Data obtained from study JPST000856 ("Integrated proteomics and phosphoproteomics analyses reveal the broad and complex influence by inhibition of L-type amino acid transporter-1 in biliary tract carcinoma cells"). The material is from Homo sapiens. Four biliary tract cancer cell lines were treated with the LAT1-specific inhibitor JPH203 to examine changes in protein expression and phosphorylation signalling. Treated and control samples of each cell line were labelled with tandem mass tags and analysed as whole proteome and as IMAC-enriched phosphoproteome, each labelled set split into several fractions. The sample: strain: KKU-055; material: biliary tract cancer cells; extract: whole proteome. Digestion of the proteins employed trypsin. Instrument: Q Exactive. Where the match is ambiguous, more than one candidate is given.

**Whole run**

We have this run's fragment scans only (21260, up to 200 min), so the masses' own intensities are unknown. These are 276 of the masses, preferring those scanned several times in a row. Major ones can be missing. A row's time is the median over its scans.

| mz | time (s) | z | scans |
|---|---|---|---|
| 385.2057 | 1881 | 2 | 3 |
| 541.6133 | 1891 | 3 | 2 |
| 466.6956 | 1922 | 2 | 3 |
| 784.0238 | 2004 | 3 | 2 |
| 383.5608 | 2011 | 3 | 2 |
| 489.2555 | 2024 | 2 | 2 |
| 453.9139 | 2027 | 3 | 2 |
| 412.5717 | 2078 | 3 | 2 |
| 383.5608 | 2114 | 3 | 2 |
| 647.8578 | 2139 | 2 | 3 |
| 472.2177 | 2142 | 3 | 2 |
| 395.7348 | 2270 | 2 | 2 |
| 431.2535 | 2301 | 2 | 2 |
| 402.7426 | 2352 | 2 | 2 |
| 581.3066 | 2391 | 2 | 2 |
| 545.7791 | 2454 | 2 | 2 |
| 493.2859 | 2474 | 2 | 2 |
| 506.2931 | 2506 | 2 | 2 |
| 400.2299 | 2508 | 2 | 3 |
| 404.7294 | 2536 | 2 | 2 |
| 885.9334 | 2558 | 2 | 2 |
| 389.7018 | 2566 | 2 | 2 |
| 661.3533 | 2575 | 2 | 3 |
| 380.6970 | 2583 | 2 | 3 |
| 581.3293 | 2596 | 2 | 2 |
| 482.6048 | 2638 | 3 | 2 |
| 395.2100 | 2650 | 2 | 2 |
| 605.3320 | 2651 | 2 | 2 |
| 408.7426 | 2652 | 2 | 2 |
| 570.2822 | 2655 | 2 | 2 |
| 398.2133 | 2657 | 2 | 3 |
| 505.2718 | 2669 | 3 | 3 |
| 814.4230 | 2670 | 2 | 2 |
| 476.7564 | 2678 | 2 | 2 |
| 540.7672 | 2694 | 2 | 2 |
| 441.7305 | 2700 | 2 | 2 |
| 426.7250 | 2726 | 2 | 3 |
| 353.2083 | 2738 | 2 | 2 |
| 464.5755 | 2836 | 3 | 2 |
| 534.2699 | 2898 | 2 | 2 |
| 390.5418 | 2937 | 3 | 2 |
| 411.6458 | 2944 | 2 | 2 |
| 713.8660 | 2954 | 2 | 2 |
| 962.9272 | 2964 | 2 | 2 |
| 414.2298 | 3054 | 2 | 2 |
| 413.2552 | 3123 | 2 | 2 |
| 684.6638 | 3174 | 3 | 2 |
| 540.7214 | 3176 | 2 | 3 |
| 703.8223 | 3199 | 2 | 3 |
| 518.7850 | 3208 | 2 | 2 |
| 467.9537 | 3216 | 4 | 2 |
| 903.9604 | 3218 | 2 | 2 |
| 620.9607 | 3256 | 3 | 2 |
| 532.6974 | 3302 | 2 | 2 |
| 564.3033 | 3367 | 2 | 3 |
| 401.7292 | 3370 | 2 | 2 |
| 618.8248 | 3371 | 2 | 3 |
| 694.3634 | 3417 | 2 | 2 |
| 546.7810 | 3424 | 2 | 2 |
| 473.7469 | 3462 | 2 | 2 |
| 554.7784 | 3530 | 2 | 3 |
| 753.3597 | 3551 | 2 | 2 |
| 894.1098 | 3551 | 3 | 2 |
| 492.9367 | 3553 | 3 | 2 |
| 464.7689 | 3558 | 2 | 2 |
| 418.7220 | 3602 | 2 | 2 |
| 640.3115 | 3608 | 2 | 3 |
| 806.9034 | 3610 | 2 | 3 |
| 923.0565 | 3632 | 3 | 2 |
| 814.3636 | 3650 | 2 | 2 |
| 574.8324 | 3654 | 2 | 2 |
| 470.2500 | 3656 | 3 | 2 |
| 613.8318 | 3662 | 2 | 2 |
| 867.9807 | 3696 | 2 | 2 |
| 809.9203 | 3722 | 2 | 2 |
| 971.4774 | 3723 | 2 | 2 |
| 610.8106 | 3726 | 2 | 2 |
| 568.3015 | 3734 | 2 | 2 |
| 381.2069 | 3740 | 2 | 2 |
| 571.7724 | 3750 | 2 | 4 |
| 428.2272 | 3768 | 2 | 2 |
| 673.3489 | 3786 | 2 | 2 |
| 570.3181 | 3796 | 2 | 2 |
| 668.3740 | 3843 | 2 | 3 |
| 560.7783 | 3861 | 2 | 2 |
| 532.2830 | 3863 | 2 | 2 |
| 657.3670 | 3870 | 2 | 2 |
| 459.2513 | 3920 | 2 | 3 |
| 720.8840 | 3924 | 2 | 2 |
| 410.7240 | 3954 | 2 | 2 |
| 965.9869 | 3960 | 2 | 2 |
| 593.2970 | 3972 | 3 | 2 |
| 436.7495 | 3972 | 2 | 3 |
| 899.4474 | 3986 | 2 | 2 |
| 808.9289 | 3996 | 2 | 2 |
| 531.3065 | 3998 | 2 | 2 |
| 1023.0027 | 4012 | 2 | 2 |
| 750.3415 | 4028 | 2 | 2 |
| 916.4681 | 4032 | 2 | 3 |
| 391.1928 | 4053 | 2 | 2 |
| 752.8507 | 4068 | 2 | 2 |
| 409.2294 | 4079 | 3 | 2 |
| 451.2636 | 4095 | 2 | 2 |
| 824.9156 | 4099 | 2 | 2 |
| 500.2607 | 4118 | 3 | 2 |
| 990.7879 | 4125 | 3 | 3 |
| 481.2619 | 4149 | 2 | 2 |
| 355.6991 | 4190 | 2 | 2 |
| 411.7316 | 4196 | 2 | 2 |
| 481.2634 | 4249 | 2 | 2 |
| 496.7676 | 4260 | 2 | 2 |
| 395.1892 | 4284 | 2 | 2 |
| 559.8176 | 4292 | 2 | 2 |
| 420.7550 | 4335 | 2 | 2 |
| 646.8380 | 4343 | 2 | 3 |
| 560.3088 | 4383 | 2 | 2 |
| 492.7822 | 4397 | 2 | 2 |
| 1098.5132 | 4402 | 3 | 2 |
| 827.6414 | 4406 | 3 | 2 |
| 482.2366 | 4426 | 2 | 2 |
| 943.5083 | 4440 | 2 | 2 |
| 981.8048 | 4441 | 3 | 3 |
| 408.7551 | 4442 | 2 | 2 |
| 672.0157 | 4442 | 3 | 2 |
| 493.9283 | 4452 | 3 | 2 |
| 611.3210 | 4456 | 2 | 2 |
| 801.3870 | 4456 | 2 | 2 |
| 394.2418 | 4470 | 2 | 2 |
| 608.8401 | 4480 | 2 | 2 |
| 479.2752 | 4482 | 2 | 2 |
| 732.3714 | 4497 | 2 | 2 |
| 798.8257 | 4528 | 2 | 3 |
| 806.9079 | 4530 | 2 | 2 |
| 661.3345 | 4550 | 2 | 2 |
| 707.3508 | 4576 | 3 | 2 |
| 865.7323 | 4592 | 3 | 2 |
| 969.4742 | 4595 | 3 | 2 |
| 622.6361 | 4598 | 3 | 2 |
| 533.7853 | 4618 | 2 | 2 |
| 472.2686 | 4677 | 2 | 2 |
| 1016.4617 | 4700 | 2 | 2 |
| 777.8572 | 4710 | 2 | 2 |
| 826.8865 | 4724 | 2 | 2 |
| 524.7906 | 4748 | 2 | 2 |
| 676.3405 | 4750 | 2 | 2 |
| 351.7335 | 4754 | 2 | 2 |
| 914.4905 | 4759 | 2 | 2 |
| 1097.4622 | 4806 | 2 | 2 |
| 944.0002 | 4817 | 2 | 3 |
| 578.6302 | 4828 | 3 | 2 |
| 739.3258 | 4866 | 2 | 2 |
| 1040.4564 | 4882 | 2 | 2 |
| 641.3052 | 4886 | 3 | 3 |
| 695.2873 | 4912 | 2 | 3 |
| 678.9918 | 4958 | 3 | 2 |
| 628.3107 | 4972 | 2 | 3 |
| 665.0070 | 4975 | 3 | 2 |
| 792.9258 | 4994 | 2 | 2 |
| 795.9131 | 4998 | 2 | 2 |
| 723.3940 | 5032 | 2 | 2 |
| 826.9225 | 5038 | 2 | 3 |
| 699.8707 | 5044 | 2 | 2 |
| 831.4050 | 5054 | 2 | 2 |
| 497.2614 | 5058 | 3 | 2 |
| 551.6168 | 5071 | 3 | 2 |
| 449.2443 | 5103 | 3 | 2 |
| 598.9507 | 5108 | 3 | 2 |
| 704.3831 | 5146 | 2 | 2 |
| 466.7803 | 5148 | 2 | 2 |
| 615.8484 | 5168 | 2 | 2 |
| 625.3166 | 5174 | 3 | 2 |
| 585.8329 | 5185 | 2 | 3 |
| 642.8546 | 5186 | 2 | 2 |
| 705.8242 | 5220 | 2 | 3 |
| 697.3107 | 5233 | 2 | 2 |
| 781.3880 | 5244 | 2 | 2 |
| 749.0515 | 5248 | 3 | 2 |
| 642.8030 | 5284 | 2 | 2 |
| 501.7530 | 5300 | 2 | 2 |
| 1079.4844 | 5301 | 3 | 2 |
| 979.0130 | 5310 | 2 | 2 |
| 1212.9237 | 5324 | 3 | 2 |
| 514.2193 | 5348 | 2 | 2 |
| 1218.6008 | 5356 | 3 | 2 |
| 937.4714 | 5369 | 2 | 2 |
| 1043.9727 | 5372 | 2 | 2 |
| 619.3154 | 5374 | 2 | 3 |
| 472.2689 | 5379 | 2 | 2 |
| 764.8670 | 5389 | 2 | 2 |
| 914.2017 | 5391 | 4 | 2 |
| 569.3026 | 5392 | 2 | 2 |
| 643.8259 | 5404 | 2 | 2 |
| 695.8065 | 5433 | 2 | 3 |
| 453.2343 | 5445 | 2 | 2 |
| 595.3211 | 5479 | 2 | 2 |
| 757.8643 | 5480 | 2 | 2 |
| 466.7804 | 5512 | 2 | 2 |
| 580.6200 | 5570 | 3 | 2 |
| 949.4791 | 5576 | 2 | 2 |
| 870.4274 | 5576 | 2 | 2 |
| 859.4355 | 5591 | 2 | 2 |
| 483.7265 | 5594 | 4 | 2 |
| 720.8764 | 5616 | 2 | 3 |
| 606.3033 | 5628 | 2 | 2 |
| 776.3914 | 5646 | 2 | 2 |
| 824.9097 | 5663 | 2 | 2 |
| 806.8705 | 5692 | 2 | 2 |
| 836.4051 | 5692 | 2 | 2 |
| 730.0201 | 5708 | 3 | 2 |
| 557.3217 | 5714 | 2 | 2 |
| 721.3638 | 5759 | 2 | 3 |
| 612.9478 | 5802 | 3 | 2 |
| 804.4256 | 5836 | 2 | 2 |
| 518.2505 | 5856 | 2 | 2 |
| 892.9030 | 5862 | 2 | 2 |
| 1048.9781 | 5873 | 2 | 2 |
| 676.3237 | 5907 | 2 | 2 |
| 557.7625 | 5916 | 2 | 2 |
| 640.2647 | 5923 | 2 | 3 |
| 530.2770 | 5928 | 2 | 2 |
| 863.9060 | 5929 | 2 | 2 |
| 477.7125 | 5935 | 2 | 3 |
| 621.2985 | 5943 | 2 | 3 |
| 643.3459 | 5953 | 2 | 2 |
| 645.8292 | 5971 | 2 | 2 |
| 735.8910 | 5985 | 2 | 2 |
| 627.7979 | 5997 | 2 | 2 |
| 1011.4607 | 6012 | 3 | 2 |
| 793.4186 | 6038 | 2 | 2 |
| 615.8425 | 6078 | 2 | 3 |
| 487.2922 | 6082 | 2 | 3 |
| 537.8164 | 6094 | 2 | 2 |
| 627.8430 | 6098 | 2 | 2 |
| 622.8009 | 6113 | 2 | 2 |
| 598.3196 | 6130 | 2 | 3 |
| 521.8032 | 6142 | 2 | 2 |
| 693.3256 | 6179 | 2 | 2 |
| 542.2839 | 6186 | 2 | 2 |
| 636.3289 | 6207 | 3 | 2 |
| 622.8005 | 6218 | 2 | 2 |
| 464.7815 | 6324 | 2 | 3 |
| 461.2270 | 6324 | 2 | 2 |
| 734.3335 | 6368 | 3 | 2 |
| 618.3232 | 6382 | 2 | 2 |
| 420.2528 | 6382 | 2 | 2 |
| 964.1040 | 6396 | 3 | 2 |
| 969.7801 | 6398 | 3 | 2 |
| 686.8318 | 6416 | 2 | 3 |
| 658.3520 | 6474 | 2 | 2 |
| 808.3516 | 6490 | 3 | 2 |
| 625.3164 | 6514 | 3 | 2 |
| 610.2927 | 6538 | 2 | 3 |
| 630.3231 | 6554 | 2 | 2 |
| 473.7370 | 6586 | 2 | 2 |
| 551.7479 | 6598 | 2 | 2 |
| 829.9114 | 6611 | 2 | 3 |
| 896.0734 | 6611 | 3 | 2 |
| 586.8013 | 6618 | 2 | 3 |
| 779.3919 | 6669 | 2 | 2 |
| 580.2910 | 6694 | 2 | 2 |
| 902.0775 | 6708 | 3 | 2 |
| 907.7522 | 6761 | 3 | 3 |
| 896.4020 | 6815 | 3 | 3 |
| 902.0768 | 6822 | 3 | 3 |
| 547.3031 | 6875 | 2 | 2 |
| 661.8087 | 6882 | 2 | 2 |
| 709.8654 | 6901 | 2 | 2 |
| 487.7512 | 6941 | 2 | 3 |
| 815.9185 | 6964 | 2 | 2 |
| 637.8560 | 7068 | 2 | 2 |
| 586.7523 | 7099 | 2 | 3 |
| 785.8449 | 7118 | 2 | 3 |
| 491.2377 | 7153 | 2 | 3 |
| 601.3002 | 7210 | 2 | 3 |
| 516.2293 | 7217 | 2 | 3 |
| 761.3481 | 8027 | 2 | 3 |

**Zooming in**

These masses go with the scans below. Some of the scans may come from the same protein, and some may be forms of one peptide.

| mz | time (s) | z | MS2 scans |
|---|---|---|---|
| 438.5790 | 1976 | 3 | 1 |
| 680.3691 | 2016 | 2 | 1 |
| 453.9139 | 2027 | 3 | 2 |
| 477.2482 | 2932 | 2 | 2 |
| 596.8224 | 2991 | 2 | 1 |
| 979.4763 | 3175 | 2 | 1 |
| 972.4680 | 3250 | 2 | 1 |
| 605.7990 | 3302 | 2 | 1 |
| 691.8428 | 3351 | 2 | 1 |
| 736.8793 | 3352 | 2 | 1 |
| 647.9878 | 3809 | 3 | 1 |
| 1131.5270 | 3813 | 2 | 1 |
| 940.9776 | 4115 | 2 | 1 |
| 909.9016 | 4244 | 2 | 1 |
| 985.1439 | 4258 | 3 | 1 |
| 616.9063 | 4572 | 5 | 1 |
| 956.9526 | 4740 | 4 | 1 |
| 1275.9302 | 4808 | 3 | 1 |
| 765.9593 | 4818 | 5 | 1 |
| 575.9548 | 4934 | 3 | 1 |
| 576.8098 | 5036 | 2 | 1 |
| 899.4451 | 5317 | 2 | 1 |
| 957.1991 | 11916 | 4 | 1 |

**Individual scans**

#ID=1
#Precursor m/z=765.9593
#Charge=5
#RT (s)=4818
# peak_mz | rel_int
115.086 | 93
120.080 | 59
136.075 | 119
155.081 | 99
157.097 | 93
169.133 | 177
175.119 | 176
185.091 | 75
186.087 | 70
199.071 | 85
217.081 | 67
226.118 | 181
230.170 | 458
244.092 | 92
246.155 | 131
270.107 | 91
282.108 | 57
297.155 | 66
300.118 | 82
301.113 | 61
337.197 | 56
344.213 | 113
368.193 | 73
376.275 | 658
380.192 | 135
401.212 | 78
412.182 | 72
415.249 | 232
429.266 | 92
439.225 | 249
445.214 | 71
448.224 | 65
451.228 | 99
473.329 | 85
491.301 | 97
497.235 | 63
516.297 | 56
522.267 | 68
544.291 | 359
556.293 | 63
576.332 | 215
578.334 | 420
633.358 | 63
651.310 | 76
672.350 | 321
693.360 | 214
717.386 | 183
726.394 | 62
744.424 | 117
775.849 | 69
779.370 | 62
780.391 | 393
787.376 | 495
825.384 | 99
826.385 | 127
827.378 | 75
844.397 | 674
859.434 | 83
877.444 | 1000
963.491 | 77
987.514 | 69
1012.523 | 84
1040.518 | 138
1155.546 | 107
Hits:
1) [+229.1629]-NAEQN[+0.9840]GPVDGQGDNPGPQAAEQGTDTAVPSDSDK[+229.1629] (90%)
Marked peaks: 877.444 is y6 | 844.397 is b6 | 376.275 is y1 | 787.376 is b5 | 230.170 is tag ion | 578.334 is y3 | 780.391 is y5 | 544.291 is b3 | 672.350 is b4 | 439.225 is y6^2 | 415.249 is b2 | 693.360 is y4 | 226.118 is int PQ | 1040.518 is b8 | 380.192 is int PGPQ | 246.155 is y2^2 | 826.385 is b6-H2O | 344.213 is b1 | 1155.546 is b9 | 451.228 is int PGPQA | 155.081 is int GP | 491.301 is y2 | 157.097 is int PS-CO | 244.092 is int QN[+0.9840] | 270.107 is int N[+0.9840]GP | 199.071 is int TD-H2O | 1012.523 is a8 | 859.434 is y6-H2O | 300.118 is int PSD | 185.091 is int PS | 827.378 is b6-NH3 | 368.193 is int PQAA | 186.087 is int GQ | 522.267 is int PGPQAA | 217.081 is int TD | 297.155 is int PQA | 497.235 is int PVDGQ | 301.113 is int QN[+0.9840]G | 282.108 is int PSD-H2O | 516.297 is a3

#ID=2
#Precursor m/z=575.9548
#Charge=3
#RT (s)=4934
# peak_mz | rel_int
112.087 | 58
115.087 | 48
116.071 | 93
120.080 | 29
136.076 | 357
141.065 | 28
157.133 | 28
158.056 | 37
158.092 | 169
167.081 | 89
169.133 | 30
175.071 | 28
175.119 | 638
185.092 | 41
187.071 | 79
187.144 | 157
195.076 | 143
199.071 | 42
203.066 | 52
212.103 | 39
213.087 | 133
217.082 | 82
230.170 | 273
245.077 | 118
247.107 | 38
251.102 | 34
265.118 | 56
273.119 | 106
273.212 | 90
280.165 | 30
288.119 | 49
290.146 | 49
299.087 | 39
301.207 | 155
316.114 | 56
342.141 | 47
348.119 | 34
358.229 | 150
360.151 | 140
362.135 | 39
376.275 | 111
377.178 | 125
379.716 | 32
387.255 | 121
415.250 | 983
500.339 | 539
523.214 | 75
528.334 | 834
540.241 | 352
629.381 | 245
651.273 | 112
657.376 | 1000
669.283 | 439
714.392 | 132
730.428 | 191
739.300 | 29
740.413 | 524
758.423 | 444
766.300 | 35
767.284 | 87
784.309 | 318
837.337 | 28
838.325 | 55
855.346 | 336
Hits:
1) [+229.1629]-AGGIETIAN[+0.9840]EYSDR (99%)
Marked peaks: 657.376 is b5 | 415.250 is b3 | 528.334 is b4 | 175.119 is y1 | 500.339 is a4 | 740.413 is b6-H2O | 758.423 is b6 | 669.283 is y5 | 136.076 is immonium Y | 540.241 is y4 | 855.346 is y7 | 784.309 is y6 | 230.170 is tag ion | 629.381 is a5 | 730.428 is a6 | 158.092 is y1-NH3 | 301.207 is b1 | 358.229 is b2 | 360.151 is y3-NH3 | 377.178 is y3 | 387.255 is a3 | 245.077 is int N[+0.9840]E | 651.273 is y5-H2O | 273.119 is y2-NH3 | 273.212 is a1 | 767.284 is y6-NH3 | 217.082 is int N[+0.9840]E-CO | 187.071 is int AN[+0.9840] | 523.214 is y4-NH3 | 112.087 is immonium R-NH3 | 316.114 is int AN[+0.9840]E | 838.325 is y7-NH3 | 203.066 is int SD | 290.146 is y2 | 766.300 is y6-H2O | 251.102 is int YS | 837.337 is y7-H2O | 175.071 is int SD-CO

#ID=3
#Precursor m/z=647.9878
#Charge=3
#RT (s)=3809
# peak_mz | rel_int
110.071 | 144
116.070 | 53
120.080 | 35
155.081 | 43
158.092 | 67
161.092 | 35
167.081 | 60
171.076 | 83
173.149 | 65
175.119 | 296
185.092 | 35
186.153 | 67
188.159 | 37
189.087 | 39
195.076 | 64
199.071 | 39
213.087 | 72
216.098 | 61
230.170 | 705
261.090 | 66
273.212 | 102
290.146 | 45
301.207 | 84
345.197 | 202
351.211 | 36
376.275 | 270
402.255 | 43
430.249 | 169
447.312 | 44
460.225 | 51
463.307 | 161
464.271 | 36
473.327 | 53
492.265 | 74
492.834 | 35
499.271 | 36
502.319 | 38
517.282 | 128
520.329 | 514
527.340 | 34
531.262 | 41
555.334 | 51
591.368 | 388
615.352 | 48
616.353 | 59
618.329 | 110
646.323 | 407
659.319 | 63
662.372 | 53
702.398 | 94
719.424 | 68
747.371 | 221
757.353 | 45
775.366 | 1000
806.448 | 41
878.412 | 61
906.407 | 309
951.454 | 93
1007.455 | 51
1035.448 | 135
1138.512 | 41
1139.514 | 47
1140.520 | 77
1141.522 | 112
Hits:
1) [+229.1629]-AESEEMETSQAGSK[+229.1629] (99%)
Marked peaks: 775.366 is b5 | 230.170 is tag ion | 520.329 is y3 | 646.323 is b4 | 591.368 is y4 | 906.407 is b6 | 376.275 is y1 | 747.371 is a5 | 430.249 is b2 | 463.307 is y2 | 1035.448 is b7 | 517.282 is b3 | 618.329 is a4 | 273.212 is a1 | 702.398 is y5-NH3 | 301.207 is b1 | 171.076 is int TS-H2O | 719.424 is y5 | 261.090 is int EM | 216.098 is int SQ | 878.412 is a6 | 1007.455 is a7 | 757.353 is b5-H2O | 402.255 is a2 | 189.087 is int TS | 502.319 is y3-H2O | 351.211 is y5-H2O^2 | 499.271 is b3-H2O | 161.092 is int TS-CO

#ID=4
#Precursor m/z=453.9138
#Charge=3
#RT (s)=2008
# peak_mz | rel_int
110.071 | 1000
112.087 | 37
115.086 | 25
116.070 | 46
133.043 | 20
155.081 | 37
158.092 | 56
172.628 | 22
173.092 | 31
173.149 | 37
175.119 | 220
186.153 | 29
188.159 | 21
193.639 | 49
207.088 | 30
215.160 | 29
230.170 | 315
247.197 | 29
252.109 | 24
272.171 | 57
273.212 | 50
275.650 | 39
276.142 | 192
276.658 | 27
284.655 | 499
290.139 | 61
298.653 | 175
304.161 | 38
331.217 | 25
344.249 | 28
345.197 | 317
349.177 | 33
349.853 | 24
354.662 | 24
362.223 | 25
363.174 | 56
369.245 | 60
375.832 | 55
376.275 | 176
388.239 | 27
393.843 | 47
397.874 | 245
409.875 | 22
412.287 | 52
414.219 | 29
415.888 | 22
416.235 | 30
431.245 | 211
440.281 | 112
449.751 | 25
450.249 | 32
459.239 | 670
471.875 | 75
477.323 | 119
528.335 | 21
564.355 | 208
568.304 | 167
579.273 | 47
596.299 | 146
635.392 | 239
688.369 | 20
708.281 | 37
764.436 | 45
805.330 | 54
Hits:
1) [+229.1629]-DNHEASTK[+229.1629] (99%)
Marked peaks: 110.071 is immonium H | 459.239 is b2 | 345.197 is b1 | 230.170 is tag ion | 635.392 is y4 | 431.245 is a2 | 564.355 is y3 | 376.275 is y1 | 298.653 is b3^2 | 568.304 is a3 | 596.299 is b3 | 477.323 is y2 | 290.139 is b3-NH3^2 | 363.174 is b4^2 | 579.273 is b3-NH3 | 764.436 is y5 | 354.662 is b4-NH3^2 | 252.109 is int NH

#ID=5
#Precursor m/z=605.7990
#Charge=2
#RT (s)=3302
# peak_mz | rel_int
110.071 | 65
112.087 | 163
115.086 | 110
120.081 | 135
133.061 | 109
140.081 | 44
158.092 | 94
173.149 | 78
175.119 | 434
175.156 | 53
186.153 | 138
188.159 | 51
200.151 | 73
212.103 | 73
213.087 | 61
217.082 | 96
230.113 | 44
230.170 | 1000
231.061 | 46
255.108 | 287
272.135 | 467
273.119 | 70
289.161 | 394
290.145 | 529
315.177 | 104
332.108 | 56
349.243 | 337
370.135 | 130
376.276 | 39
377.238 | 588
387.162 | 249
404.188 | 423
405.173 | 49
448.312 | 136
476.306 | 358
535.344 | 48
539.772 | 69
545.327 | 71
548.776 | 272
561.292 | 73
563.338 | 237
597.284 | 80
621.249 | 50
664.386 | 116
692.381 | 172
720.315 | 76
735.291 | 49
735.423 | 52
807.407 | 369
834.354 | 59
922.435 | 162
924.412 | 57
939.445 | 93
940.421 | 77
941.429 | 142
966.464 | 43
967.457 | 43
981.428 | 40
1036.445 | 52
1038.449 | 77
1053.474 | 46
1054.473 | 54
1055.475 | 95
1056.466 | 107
Hits:
1) [+229.1629]-FVSEDDRN (99%)
Marked peaks: 230.170 is tag ion | 377.238 is b1 | 272.135 is y2-NH3 | 404.188 is y3 | 289.161 is y2 | 807.407 is b5 | 476.306 is b2 | 349.243 is a1 | 387.162 is y3-NH3 | 563.338 is b3 | 692.381 is b4 | 112.087 is immonium R-NH3 | 922.435 is b6 | 448.312 is a2 | 120.081 is immonium F | 664.386 is a4 | 133.061 is y1 | 217.082 is int SE | 597.284 is prec-NH3^2 | 545.327 is b3-H2O | 539.772 is b7^2 | 834.354 is y7 | 332.108 is int SED | 735.291 is y6 | 535.344 is a3 | 231.061 is int DD

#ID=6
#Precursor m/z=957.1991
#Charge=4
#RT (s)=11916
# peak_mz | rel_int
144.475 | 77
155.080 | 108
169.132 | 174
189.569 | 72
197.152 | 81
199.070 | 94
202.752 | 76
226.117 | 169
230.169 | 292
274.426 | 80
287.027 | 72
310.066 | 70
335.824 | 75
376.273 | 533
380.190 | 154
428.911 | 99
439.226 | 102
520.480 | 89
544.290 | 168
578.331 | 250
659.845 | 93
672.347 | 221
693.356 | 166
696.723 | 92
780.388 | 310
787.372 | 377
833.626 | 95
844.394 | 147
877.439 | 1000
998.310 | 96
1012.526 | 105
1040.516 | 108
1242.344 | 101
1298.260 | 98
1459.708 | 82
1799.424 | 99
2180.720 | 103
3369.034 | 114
Same neutral mass as scan 1, in a different charge state, but 118 min later. The peaks in common include that scan's b6, b8, y1, y3, y4, y5, y6 and y6^2.
Hits:
1) [+229.1629]-NAEQN[+0.9840]GPVDGQGDNPGPQAAEQGTDTAVPSDSDK[+229.1629] (90%)
Marked peaks: 877.439 is y6 | 376.273 is y1 | 787.372 is b5 | 780.388 is y5 | 230.169 is tag ion | 578.331 is y3 | 672.347 is b4 | 226.117 is int PQ | 544.290 is b3 | 693.356 is y4 | 380.190 is int PGPQ | 844.394 is b6 | 1040.516 is b8 | 155.080 is int GP | 1012.526 is a8 | 439.226 is y6^2

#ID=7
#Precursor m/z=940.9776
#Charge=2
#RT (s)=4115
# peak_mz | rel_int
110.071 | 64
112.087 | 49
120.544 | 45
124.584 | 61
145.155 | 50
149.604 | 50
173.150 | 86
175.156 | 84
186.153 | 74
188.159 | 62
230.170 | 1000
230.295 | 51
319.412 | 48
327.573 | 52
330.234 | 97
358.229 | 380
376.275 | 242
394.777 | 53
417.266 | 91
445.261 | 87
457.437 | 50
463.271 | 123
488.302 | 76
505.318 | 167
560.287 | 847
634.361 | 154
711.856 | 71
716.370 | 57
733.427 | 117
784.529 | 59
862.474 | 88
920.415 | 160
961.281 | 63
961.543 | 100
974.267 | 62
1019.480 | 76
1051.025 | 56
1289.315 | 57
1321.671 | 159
Hits:
1) [+229.1629]-QSN[+0.9840]ASSDVEVEEK[+229.1629] (99%)
Marked peaks: 230.170 is tag ion | 560.287 is b3 | 358.229 is b1 | 376.275 is y1 | 505.318 is y2 | 920.415 is b7 | 1321.671 is y10 | 634.361 is y3 | 733.427 is y4 | 961.543 is y6 | 330.234 is a1 | 417.266 is a2 | 862.474 is y5 | 445.261 is b2 | 1019.480 is b8

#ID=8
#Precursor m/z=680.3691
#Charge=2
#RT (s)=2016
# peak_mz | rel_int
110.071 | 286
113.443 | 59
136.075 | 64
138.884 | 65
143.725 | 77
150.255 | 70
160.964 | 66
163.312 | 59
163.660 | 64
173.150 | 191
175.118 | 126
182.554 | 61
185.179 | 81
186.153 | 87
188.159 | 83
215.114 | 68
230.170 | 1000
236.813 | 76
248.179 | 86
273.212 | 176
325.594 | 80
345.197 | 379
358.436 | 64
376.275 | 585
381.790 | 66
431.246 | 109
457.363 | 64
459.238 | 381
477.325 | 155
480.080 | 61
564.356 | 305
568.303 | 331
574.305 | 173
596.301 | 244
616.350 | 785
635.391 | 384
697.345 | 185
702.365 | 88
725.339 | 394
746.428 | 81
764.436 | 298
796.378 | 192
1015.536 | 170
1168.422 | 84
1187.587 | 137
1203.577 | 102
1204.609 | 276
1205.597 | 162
Same neutral mass as scan 4, in a different charge state and at about the same time. Recurring here: scan 4's b1, b2, b3, y1, y2, y3, y4 and y5.
Hits:
1) [+229.1629]-DNHEASTK[+229.1629] (99%)
Marked peaks: 230.170 is tag ion | 376.275 is y1 | 725.339 is b4 | 635.391 is y4 | 459.238 is b2 | 345.197 is b1 | 568.303 is a3 | 564.356 is y3 | 764.436 is y5 | 110.071 is immonium H | 596.301 is b3 | 796.378 is b5 | 697.345 is a4 | 1015.536 is y7 | 477.325 is y2 | 431.246 is a2 | 746.428 is y5-H2O

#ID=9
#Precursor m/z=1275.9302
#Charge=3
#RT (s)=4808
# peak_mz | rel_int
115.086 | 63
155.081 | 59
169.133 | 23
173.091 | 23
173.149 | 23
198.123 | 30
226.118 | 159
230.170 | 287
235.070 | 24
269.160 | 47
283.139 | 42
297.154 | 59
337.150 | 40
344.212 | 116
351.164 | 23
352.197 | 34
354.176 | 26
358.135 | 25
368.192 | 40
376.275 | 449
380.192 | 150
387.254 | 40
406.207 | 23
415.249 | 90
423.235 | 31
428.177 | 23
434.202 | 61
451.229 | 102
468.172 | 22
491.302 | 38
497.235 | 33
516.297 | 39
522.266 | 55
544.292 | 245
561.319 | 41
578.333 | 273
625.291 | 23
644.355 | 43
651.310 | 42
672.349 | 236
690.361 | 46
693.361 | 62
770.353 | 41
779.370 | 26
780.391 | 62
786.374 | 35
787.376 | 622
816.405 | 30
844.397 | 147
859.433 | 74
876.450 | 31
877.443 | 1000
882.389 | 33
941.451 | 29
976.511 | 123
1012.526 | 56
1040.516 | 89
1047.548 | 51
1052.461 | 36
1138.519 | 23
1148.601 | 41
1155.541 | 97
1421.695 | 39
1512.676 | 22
Same neutral mass as scan 6, at another charge, but 118 min earlier. The peaks in common include that scan's b5, b6, b8, y1, y3, y4, y5 and y6.
Hits:
1) [+229.1629]-NAEQN[+0.9840]GPVDGQGDNPGPQAAEQGTDTAVPSDSDK[+229.1629] (99%)
Marked peaks: 877.443 is y6 | 787.376 is b5 | 376.275 is y1 | 230.170 is tag ion | 578.333 is y3 | 544.292 is b3 | 672.349 is b4 | 226.118 is int PQ | 380.192 is int PGPQ | 844.397 is b6 | 976.511 is y7 | 344.212 is b1 | 451.229 is int PGPQA | 1155.541 is b9 | 415.249 is b2 | 1040.516 is b8 | 859.433 is y6-H2O | 780.391 is y5 | 693.361 is y4 | 297.154 is int PQA | 155.081 is int GP | 1012.526 is a8 | 522.266 is int PGPQAA | 1047.548 is y8 | 644.355 is a4 | 283.139 is int GPQ | 1148.601 is y9 | 770.353 is b5-NH3 | 387.254 is a2 | 368.192 is int PQAA | 516.297 is a3 | 1421.695 is y12 | 491.302 is y2 | 497.235 is int PVDGQ | 816.405 is a6 | 198.123 is int PQ-CO | 941.451 is b7 | 354.176 is int GPQA | 358.135 is int DGQG | 625.291 is int PQAAEQ | 173.091 is int TA | 1138.519 is b9-NH3 | 1512.676 is b13

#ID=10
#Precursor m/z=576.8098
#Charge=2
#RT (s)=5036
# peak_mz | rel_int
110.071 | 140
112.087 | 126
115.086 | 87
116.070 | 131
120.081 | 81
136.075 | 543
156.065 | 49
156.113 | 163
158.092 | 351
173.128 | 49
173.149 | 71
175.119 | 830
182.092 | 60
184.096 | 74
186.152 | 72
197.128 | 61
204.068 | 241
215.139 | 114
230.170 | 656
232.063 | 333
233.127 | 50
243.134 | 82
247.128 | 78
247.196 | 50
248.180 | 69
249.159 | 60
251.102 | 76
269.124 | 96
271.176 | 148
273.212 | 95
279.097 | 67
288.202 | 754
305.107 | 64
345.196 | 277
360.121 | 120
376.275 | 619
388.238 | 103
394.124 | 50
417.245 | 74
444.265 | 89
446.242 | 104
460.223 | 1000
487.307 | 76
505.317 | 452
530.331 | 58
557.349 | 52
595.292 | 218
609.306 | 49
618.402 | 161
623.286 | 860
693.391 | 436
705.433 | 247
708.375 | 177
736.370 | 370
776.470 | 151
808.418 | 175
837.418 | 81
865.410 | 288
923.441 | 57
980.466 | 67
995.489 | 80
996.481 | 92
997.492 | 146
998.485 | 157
Hits:
1) [+229.1629]-DDYIELR (99%)
Marked peaks: 460.223 is b2 | 623.286 is b3 | 175.119 is y1 | 288.202 is y2 | 230.170 is tag ion | 136.075 is immonium Y | 693.391 is y5 | 736.370 is b4 | 158.092 is y1-NH3 | 865.410 is b5 | 345.196 is b1 | 595.292 is a3 | 708.375 is a4 | 808.418 is y6 | 271.176 is y2-NH3 | 112.087 is immonium R-NH3 | 215.139 is int IE-CO | 243.134 is int IE | 837.418 is a5 | 251.102 is int DY-CO | 417.245 is y3 | 279.097 is int DY | 530.331 is y4

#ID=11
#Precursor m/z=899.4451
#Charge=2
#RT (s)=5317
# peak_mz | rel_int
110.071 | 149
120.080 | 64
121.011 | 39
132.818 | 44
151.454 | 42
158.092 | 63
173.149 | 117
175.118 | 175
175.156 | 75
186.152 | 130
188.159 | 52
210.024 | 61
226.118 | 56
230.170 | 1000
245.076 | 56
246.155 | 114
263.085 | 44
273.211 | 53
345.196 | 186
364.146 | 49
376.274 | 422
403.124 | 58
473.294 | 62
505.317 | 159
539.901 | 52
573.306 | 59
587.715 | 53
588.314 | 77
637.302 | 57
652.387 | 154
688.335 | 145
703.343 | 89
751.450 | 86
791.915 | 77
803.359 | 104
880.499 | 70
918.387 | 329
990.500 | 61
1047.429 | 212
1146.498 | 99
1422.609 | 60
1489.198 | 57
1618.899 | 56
Hits:
1) [+229.1629]-SRY[+79.9663]SDLDFEK[+229.1629] (95%)
Marked peaks: 230.170 is tag ion | 376.274 is y1 | 918.387 is b5 | 505.317 is y2 | 652.387 is y3 | 688.335 is a3 | 803.359 is b4 | 1146.498 is b7 | 880.499 is y5 | 120.080 is immonium F | 1422.609 is b9

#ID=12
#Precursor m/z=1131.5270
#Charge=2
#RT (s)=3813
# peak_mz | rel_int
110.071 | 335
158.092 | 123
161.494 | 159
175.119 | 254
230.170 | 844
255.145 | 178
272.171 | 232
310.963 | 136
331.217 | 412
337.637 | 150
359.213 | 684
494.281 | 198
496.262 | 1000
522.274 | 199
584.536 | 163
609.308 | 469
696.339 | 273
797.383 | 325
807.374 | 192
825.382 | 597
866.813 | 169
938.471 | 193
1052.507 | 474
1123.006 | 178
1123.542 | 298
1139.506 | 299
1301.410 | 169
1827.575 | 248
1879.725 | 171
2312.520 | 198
Hits:
1) [+229.1629]-EYSSELNAPSQESDSHPR (99%)
Marked peaks: 496.262 is y4 | 230.170 is tag ion | 359.213 is b1 | 825.382 is b5 | 1052.507 is b7 | 609.308 is b3 | 331.217 is a1 | 110.071 is immonium H | 797.383 is a5 | 1139.506 is y10 | 1123.542 is b8 | 696.339 is b4 | 175.119 is y1 | 272.171 is y2 | 522.274 is b2 | 494.281 is a2 | 938.471 is b6 | 807.374 is b5-H2O | 255.145 is y2-NH3 | 1123.006 is prec-NH3^2 | 158.092 is y1-NH3

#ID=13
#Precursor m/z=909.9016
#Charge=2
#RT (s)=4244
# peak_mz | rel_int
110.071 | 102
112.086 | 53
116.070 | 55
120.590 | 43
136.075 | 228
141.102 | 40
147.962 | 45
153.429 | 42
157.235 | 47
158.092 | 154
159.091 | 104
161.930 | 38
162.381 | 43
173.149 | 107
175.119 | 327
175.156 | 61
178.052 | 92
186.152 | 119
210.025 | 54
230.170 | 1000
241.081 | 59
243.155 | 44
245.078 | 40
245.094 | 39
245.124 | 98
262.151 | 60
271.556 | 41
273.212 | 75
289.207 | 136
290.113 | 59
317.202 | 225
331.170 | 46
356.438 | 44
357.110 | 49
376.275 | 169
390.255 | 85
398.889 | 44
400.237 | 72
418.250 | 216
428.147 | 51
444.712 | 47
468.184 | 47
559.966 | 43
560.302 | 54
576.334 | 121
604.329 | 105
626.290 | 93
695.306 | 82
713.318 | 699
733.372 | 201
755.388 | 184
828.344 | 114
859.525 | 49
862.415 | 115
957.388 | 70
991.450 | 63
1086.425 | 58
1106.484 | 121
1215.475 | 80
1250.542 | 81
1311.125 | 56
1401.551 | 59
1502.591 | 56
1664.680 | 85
Hits:
1) [+229.1629]-STWEEEDSGYGSSR (99%)
Marked peaks: 230.170 is tag ion | 713.318 is y7 | 175.119 is y1 | 136.075 is immonium Y | 317.202 is b1 | 418.250 is b2 | 733.372 is b4 | 158.092 is y1-NH3 | 289.207 is a1 | 1106.484 is b7 | 576.334 is a3 | 862.415 is b5 | 828.344 is y8 | 604.329 is b3 | 159.091 is immonium W | 245.124 is y2-NH3 | 626.290 is y6 | 390.255 is a2 | 695.306 is y7-H2O | 1250.542 is b9 | 1215.475 is y11 | 400.237 is b2-H2O | 957.388 is y9 | 991.450 is b6 | 262.151 is y2 | 1401.551 is y12 | 1086.425 is y10 | 1502.591 is y13 | 112.086 is immonium R-NH3 | 331.170 is y3-H2O | 245.078 is int ED

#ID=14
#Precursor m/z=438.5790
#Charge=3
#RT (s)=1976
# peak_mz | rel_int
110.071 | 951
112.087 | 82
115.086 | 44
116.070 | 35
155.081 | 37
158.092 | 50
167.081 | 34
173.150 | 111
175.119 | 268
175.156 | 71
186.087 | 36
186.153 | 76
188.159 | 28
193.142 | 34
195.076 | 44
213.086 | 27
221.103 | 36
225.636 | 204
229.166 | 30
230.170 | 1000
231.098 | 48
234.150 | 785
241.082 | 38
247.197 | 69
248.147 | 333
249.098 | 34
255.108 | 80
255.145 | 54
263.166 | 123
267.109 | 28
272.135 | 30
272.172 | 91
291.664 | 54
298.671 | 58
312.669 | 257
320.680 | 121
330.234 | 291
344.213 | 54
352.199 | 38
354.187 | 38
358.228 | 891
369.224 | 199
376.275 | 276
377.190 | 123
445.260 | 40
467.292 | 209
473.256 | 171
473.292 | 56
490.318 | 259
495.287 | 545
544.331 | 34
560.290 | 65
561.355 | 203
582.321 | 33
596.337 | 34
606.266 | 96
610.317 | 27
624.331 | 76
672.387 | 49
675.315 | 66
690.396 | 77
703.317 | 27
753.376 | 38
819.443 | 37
Hits:
1) [+229.1629]-QHEEANK[+229.1629] (99%)
Marked peaks: 230.170 is tag ion | 110.071 is immonium H | 358.228 is b1 | 495.287 is b2 | 248.147 is b2^2 | 330.234 is a1 | 376.275 is y1 | 490.318 is y2 | 312.669 is b3^2 | 467.292 is a2 | 561.355 is y3 | 377.190 is b4^2 | 690.396 is y4 | 624.331 is b3 | 473.292 is y2-NH3 | 158.092 is int AN-CO | 672.387 is y4-H2O | 753.376 is b4 | 819.443 is y5 | 186.087 is int AN | 249.098 is int HE-H2O | 596.337 is a3 | 544.331 is y3-NH3 | 267.109 is int HE

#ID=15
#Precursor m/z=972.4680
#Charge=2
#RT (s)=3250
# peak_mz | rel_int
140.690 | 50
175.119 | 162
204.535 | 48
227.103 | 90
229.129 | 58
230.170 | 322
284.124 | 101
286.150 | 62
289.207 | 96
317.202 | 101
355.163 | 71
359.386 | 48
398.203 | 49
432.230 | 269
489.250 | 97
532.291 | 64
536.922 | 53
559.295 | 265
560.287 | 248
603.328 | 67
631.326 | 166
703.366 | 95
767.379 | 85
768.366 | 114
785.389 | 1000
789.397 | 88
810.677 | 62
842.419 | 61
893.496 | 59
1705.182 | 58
Hits:
1) [+229.1629]-SDGAAASASPDPEGAAGGAR (90%)
Marked peaks: 785.389 is y9 | 230.170 is tag ion | 432.230 is b2 | 559.295 is y7 | 560.287 is b4 | 631.326 is b5 | 175.119 is y1 | 768.366 is y9-NH3 | 284.124 is int PEG | 317.202 is b1 | 489.250 is b3 | 289.207 is a1 | 227.103 is int PE | 789.397 is b7 | 767.379 is y9-H2O | 355.163 is int PEGA | 603.328 is a5 | 532.291 is a4 | 286.150 is y3-NH3 | 842.419 is b8-H2O | 229.129 is y2-NH3

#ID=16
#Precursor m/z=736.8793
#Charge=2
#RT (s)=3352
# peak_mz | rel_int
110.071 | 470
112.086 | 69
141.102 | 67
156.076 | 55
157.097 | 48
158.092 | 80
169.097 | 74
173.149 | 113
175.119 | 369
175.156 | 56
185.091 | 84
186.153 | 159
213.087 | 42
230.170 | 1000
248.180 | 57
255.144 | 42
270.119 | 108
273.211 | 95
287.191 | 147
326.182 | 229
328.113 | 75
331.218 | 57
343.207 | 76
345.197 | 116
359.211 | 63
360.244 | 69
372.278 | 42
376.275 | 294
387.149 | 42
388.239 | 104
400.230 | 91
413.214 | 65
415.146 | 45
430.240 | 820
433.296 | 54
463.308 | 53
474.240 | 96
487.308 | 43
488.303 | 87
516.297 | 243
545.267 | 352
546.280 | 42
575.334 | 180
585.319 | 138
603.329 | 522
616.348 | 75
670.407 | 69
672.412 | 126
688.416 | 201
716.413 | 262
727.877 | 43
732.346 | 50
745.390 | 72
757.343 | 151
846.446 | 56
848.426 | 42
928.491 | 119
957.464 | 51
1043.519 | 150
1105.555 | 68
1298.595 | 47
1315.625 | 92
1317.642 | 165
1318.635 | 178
Hits:
1) [+229.1629]-GTQSIPN[+0.9840]DSPAR (99%)
Marked peaks: 230.170 is tag ion | 430.240 is y4 | 603.329 is b4 | 175.119 is y1 | 545.267 is y5 | 716.413 is b5 | 516.297 is b3 | 326.182 is y3-NH3 | 688.416 is a5 | 575.334 is a4 | 757.343 is y7 | 1043.519 is b8 | 287.191 is b1 | 585.319 is b4-H2O | 928.491 is b7 | 388.239 is b2 | 488.303 is a3 | 185.091 is int SP | 158.092 is y1-NH3 | 343.207 is y3 | 328.113 is int PN[+0.9840]D | 169.097 is int PA | 360.244 is a2 | 112.086 is immonium R-NH3 | 141.102 is int PA-CO | 413.214 is y4-NH3 | 957.464 is y9 | 157.097 is int SP-CO | 415.146 is int PN[+0.9840]DS | 727.877 is prec-H2O^2 | 213.087 is int PN[+0.9840]

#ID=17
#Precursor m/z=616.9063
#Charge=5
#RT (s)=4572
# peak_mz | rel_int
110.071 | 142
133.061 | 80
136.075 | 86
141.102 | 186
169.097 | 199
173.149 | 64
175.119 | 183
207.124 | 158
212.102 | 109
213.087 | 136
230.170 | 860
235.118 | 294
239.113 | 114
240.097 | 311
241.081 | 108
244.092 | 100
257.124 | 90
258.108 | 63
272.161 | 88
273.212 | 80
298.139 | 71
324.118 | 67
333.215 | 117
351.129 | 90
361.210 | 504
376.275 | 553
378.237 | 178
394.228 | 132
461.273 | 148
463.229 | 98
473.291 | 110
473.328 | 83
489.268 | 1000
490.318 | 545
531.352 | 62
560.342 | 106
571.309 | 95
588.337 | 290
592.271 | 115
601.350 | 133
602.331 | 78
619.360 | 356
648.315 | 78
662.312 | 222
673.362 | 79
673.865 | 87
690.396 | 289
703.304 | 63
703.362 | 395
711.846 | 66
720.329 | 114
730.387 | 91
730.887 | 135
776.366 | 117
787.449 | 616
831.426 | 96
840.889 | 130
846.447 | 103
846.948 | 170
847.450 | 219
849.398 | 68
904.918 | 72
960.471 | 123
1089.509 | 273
Hits:
1) [+229.1629]-MQVDQEEPHVEEQQQQTPAENK[+229.1629] (99%)
Marked peaks: 489.268 is b2 | 230.170 is tag ion | 787.449 is y5 | 376.275 is y1 | 490.318 is y2 | 361.210 is b1 | 703.362 is b4 | 619.360 is y3 | 240.097 is int QE-H2O | 235.118 is int PH | 588.337 is b3 | 690.396 is y4 | 1089.509 is b7 | 662.312 is b9^2 | 169.097 is int PA | 141.102 is int PA-CO | 207.124 is int PH-CO | 461.273 is a2 | 110.071 is immonium H | 601.350 is y3-H2O | 394.228 is y5^2 | 840.889 is b12^2 | 960.471 is b6 | 776.366 is b11^2 | 333.215 is a1 | 592.271 is int PHVEE | 720.329 is int PHVEEQ | 473.291 is y2-NH3 | 560.342 is a3 | 244.092 is int DQ | 463.229 is int EPHV | 831.426 is b5 | 571.309 is b3-NH3 | 257.124 is int QQ | 602.331 is y3-NH3 | 904.918 is b13^2 | 298.139 is int PAE | 711.846 is b10^2 | 258.108 is int QE

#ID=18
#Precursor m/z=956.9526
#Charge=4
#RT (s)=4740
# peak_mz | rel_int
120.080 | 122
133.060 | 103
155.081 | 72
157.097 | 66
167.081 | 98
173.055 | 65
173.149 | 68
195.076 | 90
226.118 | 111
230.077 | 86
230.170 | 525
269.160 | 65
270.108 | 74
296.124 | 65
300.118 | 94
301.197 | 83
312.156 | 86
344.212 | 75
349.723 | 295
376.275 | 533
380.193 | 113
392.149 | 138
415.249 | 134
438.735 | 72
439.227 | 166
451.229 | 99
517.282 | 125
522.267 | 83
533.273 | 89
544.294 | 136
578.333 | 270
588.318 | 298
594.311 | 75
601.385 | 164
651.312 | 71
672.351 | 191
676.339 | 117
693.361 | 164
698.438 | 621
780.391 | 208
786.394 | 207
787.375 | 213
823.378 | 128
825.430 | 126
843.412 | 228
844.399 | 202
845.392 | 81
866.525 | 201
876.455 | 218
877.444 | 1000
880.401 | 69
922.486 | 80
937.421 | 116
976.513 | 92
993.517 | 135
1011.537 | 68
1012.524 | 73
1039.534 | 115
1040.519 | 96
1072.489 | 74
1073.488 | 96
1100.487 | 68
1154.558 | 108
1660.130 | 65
Against scan 1, the neutral mass is about 0.98 Da lighter. Shared peaks include scan 1's b3, b4, y1, y3, y4, y5, y6 and y6^2. Shifted by that mass: scan 1's b5 to 786.394, b6 to 843.412, b8 to 1039.534, b9 to 1154.558.
Hits:
1) [+229.1629]-NAEQNGPVDGQGDNPGPQAAEQGTDTAVPSDSDK[+229.1629] (90%)
Marked peaks: 877.444 is y6 | 376.275 is y1 | 230.170 is tag ion | 578.333 is y3 | 843.412 is b6 | 780.391 is y5 | 786.394 is b5 | 672.351 is b4 | 439.227 is y6^2 | 693.361 is y4 | 544.294 is b3 | 415.249 is b2 | 676.339 is y4-NH3 | 1039.534 is b8 | 380.193 is int PGPQ | 1154.558 is b9 | 451.229 is int PGPQA | 300.118 is int PSD | 976.513 is y7 | 312.156 is int PVD | 522.267 is int PGPQAA | 344.212 is b1 | 1011.537 is a8

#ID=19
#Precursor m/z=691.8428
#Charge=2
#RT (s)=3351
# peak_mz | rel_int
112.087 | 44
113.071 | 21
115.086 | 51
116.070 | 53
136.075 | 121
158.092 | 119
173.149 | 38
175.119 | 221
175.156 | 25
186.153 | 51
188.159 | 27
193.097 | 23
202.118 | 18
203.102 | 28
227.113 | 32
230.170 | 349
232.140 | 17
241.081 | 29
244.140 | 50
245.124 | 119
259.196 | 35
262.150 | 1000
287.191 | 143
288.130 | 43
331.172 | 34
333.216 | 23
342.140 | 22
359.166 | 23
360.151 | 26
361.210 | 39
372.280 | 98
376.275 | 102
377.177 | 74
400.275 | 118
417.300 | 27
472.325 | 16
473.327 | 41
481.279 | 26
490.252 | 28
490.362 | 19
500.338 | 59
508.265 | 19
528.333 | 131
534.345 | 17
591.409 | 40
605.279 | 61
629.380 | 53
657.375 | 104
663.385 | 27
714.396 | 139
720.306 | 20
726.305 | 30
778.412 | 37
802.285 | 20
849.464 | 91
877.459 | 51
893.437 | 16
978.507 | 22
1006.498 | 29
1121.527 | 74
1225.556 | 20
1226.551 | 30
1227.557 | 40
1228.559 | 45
Hits:
1) [+229.1629]-MM[+15.9949]GRREDSR (60%)
2) none of these (40%)
Marked peaks: 262.150 is y2 | 230.170 is tag ion | 175.119 is y1 | 158.092 is y1-NH3 | 245.124 is y2-NH3 | 1121.527 is b7 | 377.177 is y3 | 244.140 is y2-H2O | 112.087 is immonium R-NH3 | 361.210 is b1 | 360.151 is y3-NH3 | 359.166 is y3-H2O | 333.216 is a1

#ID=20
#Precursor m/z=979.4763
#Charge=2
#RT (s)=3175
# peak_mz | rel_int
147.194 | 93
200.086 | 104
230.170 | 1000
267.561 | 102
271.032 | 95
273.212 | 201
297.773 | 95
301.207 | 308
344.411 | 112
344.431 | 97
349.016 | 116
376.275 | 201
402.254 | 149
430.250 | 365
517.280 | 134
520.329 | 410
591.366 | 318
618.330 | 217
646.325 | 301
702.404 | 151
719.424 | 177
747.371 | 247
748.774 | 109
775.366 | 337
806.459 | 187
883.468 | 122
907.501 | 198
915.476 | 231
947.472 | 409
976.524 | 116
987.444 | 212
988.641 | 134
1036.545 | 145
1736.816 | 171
Relative to scan 3, the neutral mass is about 16.00 Da heavier. Recurring here: scan 3's b2, b3, b4, b5, y1, y3, y4 and y5.
Hits:
1) [+229.1629]-AESEEM[+15.9949]ETSQAGSK[+229.1629] (99%)
Marked peaks: 230.170 is tag ion | 520.329 is y3 | 947.472 is prec-CH4SO^2 | 430.250 is b2 | 775.366 is b5 | 591.366 is y4 | 301.207 is b1 | 646.325 is b4 | 747.371 is a5 | 618.330 is a4 | 987.444 is b7-CH4SO | 273.212 is a1 | 376.275 is y1 | 907.501 is y7 | 806.459 is y6 | 719.424 is y5 | 702.404 is y5-NH3 | 402.254 is a2 | 1036.545 is y8 | 517.280 is b3

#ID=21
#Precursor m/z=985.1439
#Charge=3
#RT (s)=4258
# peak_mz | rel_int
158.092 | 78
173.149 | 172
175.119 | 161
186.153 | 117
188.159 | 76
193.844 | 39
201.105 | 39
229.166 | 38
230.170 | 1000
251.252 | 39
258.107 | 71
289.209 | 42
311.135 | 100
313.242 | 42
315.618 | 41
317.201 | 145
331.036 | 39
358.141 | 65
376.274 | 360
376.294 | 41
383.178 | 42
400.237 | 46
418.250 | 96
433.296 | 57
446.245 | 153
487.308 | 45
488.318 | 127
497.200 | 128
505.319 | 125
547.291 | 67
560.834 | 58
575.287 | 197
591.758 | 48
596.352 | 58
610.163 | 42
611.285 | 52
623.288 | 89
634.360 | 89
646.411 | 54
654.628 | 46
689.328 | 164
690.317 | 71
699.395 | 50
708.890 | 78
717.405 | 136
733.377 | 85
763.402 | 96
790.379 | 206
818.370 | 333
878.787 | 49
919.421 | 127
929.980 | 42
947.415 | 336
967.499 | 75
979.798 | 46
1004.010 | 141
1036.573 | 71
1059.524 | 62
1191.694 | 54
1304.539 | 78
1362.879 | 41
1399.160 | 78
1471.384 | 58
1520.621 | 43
Hits:
1) [+229.1629]-SEENEEPMETDQNAK[+229.1629]EEEK[+229.1629] (99%)
Marked peaks: 230.170 is tag ion | 376.274 is y1 | 947.415 is b6 | 818.370 is b5 | 790.379 is a5 | 575.287 is b3 | 689.328 is b4 | 446.245 is b2 | 317.201 is b1 | 1004.010 is y13^2 | 717.405 is y8^2 | 919.421 is a6 | 505.319 is y2 | 763.402 is y4 | 418.250 is a2 | 634.360 is y3 | 708.890 is y8-NH3^2 | 1304.539 is b9 | 547.291 is a3 | 358.141 is int EPM | 1059.524 is y14-H2O^2 | 596.352 is y6^2 | 560.834 is y5^2 | 1191.694 is y6 | 487.308 is y2-H2O | 1520.621 is b11 | 289.209 is a1

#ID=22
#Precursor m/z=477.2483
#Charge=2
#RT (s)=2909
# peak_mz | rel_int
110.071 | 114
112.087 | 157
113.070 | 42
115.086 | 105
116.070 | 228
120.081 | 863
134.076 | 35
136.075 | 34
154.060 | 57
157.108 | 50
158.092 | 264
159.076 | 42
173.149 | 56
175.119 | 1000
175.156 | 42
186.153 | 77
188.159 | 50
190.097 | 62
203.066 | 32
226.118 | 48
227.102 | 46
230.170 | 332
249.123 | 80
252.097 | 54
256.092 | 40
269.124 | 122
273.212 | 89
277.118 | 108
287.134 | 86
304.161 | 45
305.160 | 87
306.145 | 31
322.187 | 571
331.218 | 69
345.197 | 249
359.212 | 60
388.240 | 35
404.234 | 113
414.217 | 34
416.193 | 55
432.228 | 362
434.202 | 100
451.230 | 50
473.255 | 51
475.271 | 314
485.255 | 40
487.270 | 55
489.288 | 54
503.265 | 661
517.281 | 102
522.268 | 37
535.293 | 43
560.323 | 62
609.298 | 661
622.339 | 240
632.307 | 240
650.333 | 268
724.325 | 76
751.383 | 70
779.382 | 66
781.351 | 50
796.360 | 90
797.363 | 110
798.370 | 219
Hits: none found

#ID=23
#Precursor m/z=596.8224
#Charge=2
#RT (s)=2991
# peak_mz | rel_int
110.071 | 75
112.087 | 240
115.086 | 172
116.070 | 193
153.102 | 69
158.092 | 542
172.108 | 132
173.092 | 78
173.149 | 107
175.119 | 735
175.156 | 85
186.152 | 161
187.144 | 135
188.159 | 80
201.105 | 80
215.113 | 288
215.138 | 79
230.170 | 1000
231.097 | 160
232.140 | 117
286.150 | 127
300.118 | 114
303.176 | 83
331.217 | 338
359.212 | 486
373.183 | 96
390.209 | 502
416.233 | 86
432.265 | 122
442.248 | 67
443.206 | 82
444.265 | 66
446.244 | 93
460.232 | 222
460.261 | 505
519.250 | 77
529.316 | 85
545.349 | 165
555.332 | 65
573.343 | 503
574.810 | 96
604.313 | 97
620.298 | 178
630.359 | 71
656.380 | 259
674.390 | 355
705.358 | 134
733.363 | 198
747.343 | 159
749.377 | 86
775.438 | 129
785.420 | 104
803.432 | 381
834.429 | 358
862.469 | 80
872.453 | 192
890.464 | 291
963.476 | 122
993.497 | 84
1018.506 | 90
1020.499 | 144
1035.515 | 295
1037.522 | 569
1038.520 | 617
Hits:
1) [+229.1629]-ETITESAGR (99%)
Marked peaks: 230.170 is tag ion | 175.119 is y1 | 158.092 is y1-NH3 | 460.261 is b2 | 573.343 is b3 | 390.209 is y4 | 359.212 is b1 | 803.432 is b5 | 834.429 is y8 | 674.390 is b4 | 331.217 is a1 | 890.464 is b6 | 215.113 is y2-NH3 | 656.380 is b4-H2O | 112.087 is immonium R-NH3 | 872.453 is b6-H2O | 620.298 is y6 | 545.349 is a3 | 231.097 is int TE | 187.144 is int TI-CO | 775.438 is a5 | 286.150 is y3-NH3 | 432.265 is a2 | 232.140 is y2 | 785.420 is b5-H2O | 373.183 is y4-NH3 | 303.176 is y3 | 862.469 is a6 | 215.138 is int TI | 519.250 is y5 | 442.248 is b2-H2O | 555.332 is b3-H2O

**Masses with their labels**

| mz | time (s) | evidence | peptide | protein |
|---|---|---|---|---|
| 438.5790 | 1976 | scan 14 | [+229.1629]-QHEEANK[+229.1629] | PSIP1 |
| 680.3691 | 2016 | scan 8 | [+229.1629]-DNHEASTK[+229.1629] | PSIP1 |
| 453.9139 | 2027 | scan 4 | [+229.1629]-DNHEASTK[+229.1629] | PSIP1 |
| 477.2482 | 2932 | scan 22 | unassigned | - |
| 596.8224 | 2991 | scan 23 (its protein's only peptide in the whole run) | [+229.1629]-ETITESAGR | TMCO1 (rests on one peptide) |
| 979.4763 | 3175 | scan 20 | [+229.1629]-AESEEM[+15.9949]ETSQAGSK[+229.1629] | HSPA4 |
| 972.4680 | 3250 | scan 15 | [+229.1629]-SDGAAASASPDPEGAAGGAR | XKR7 |
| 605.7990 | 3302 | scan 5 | [+229.1629]-FVSEDDRN | HSPA4 |
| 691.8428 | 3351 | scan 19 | [+229.1629]-MM[+15.9949]GRREDSR (uncertain) | YLPM1, if the peptide is right |
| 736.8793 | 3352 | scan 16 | [+229.1629]-GTQSIPN[+0.9840]DSPAR | COPRS |
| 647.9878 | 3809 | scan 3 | [+229.1629]-AESEEMETSQAGSK[+229.1629] | HSPA4 |
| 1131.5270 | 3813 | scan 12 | [+229.1629]-EYSSELNAPSQESDSHPR | RBM25 |
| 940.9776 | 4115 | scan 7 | [+229.1629]-QSN[+0.9840]ASSDVEVEEK[+229.1629] | PSIP1 |
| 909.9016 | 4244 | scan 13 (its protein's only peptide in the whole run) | [+229.1629]-STWEEEDSGYGSSR | DHX38 (rests on one peptide) |
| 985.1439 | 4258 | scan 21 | [+229.1629]-SEENEEPMETDQNAK[+229.1629]EEEK[+229.1629] | HSPA4 |
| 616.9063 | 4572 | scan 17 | [+229.1629]-MQVDQEEPHVEEQQQQTPAENK[+229.1629] | HSPA4 |
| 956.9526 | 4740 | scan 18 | [+229.1629]-NAEQNGPVDGQGDNPGPQAAEQGTDTAVPSDSDK[+229.1629] | HSPA4 |
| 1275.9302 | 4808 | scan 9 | [+229.1629]-NAEQN[+0.9840]GPVDGQGDNPGPQAAEQGTDTAVPSDSDK[+229.1629] | HSPA4 |
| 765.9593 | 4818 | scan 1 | [+229.1629]-NAEQN[+0.9840]GPVDGQGDNPGPQAAEQGTDTAVPSDSDK[+229.1629] | HSPA4 |
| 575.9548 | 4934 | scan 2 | [+229.1629]-AGGIETIAN[+0.9840]EYSDR | HSPA4 |
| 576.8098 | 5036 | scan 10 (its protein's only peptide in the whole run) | [+229.1629]-DDYIELR | DCP2 (rests on one peptide) |
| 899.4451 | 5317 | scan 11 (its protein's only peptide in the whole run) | [+229.1629]-SRY[+79.9663]SDLDFEK[+229.1629] | ADGRB3 (rests on one peptide) |
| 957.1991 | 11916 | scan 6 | [+229.1629]-NAEQN[+0.9840]GPVDGQGDNPGPQAAEQGTDTAVPSDSDK[+229.1629] | HSPA4 |

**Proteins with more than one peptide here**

- Scans 1, 2, 3, 5, 6, 9, 17, 18, 20 and 21: 6 peptides of Heat shock 70 kDa protein 4 (HSPA4, P34932). These scans cover residues 20-33, 503-557, 639-646 and 799-832 of its 840 residues.
- Scans 4, 7, 8 and 14: 3 peptides of PC4 and SFRS1-interacting protein (PSIP1, O75475). These scans cover residues 101-113, 449-455 and 502-509 of its 530 residues.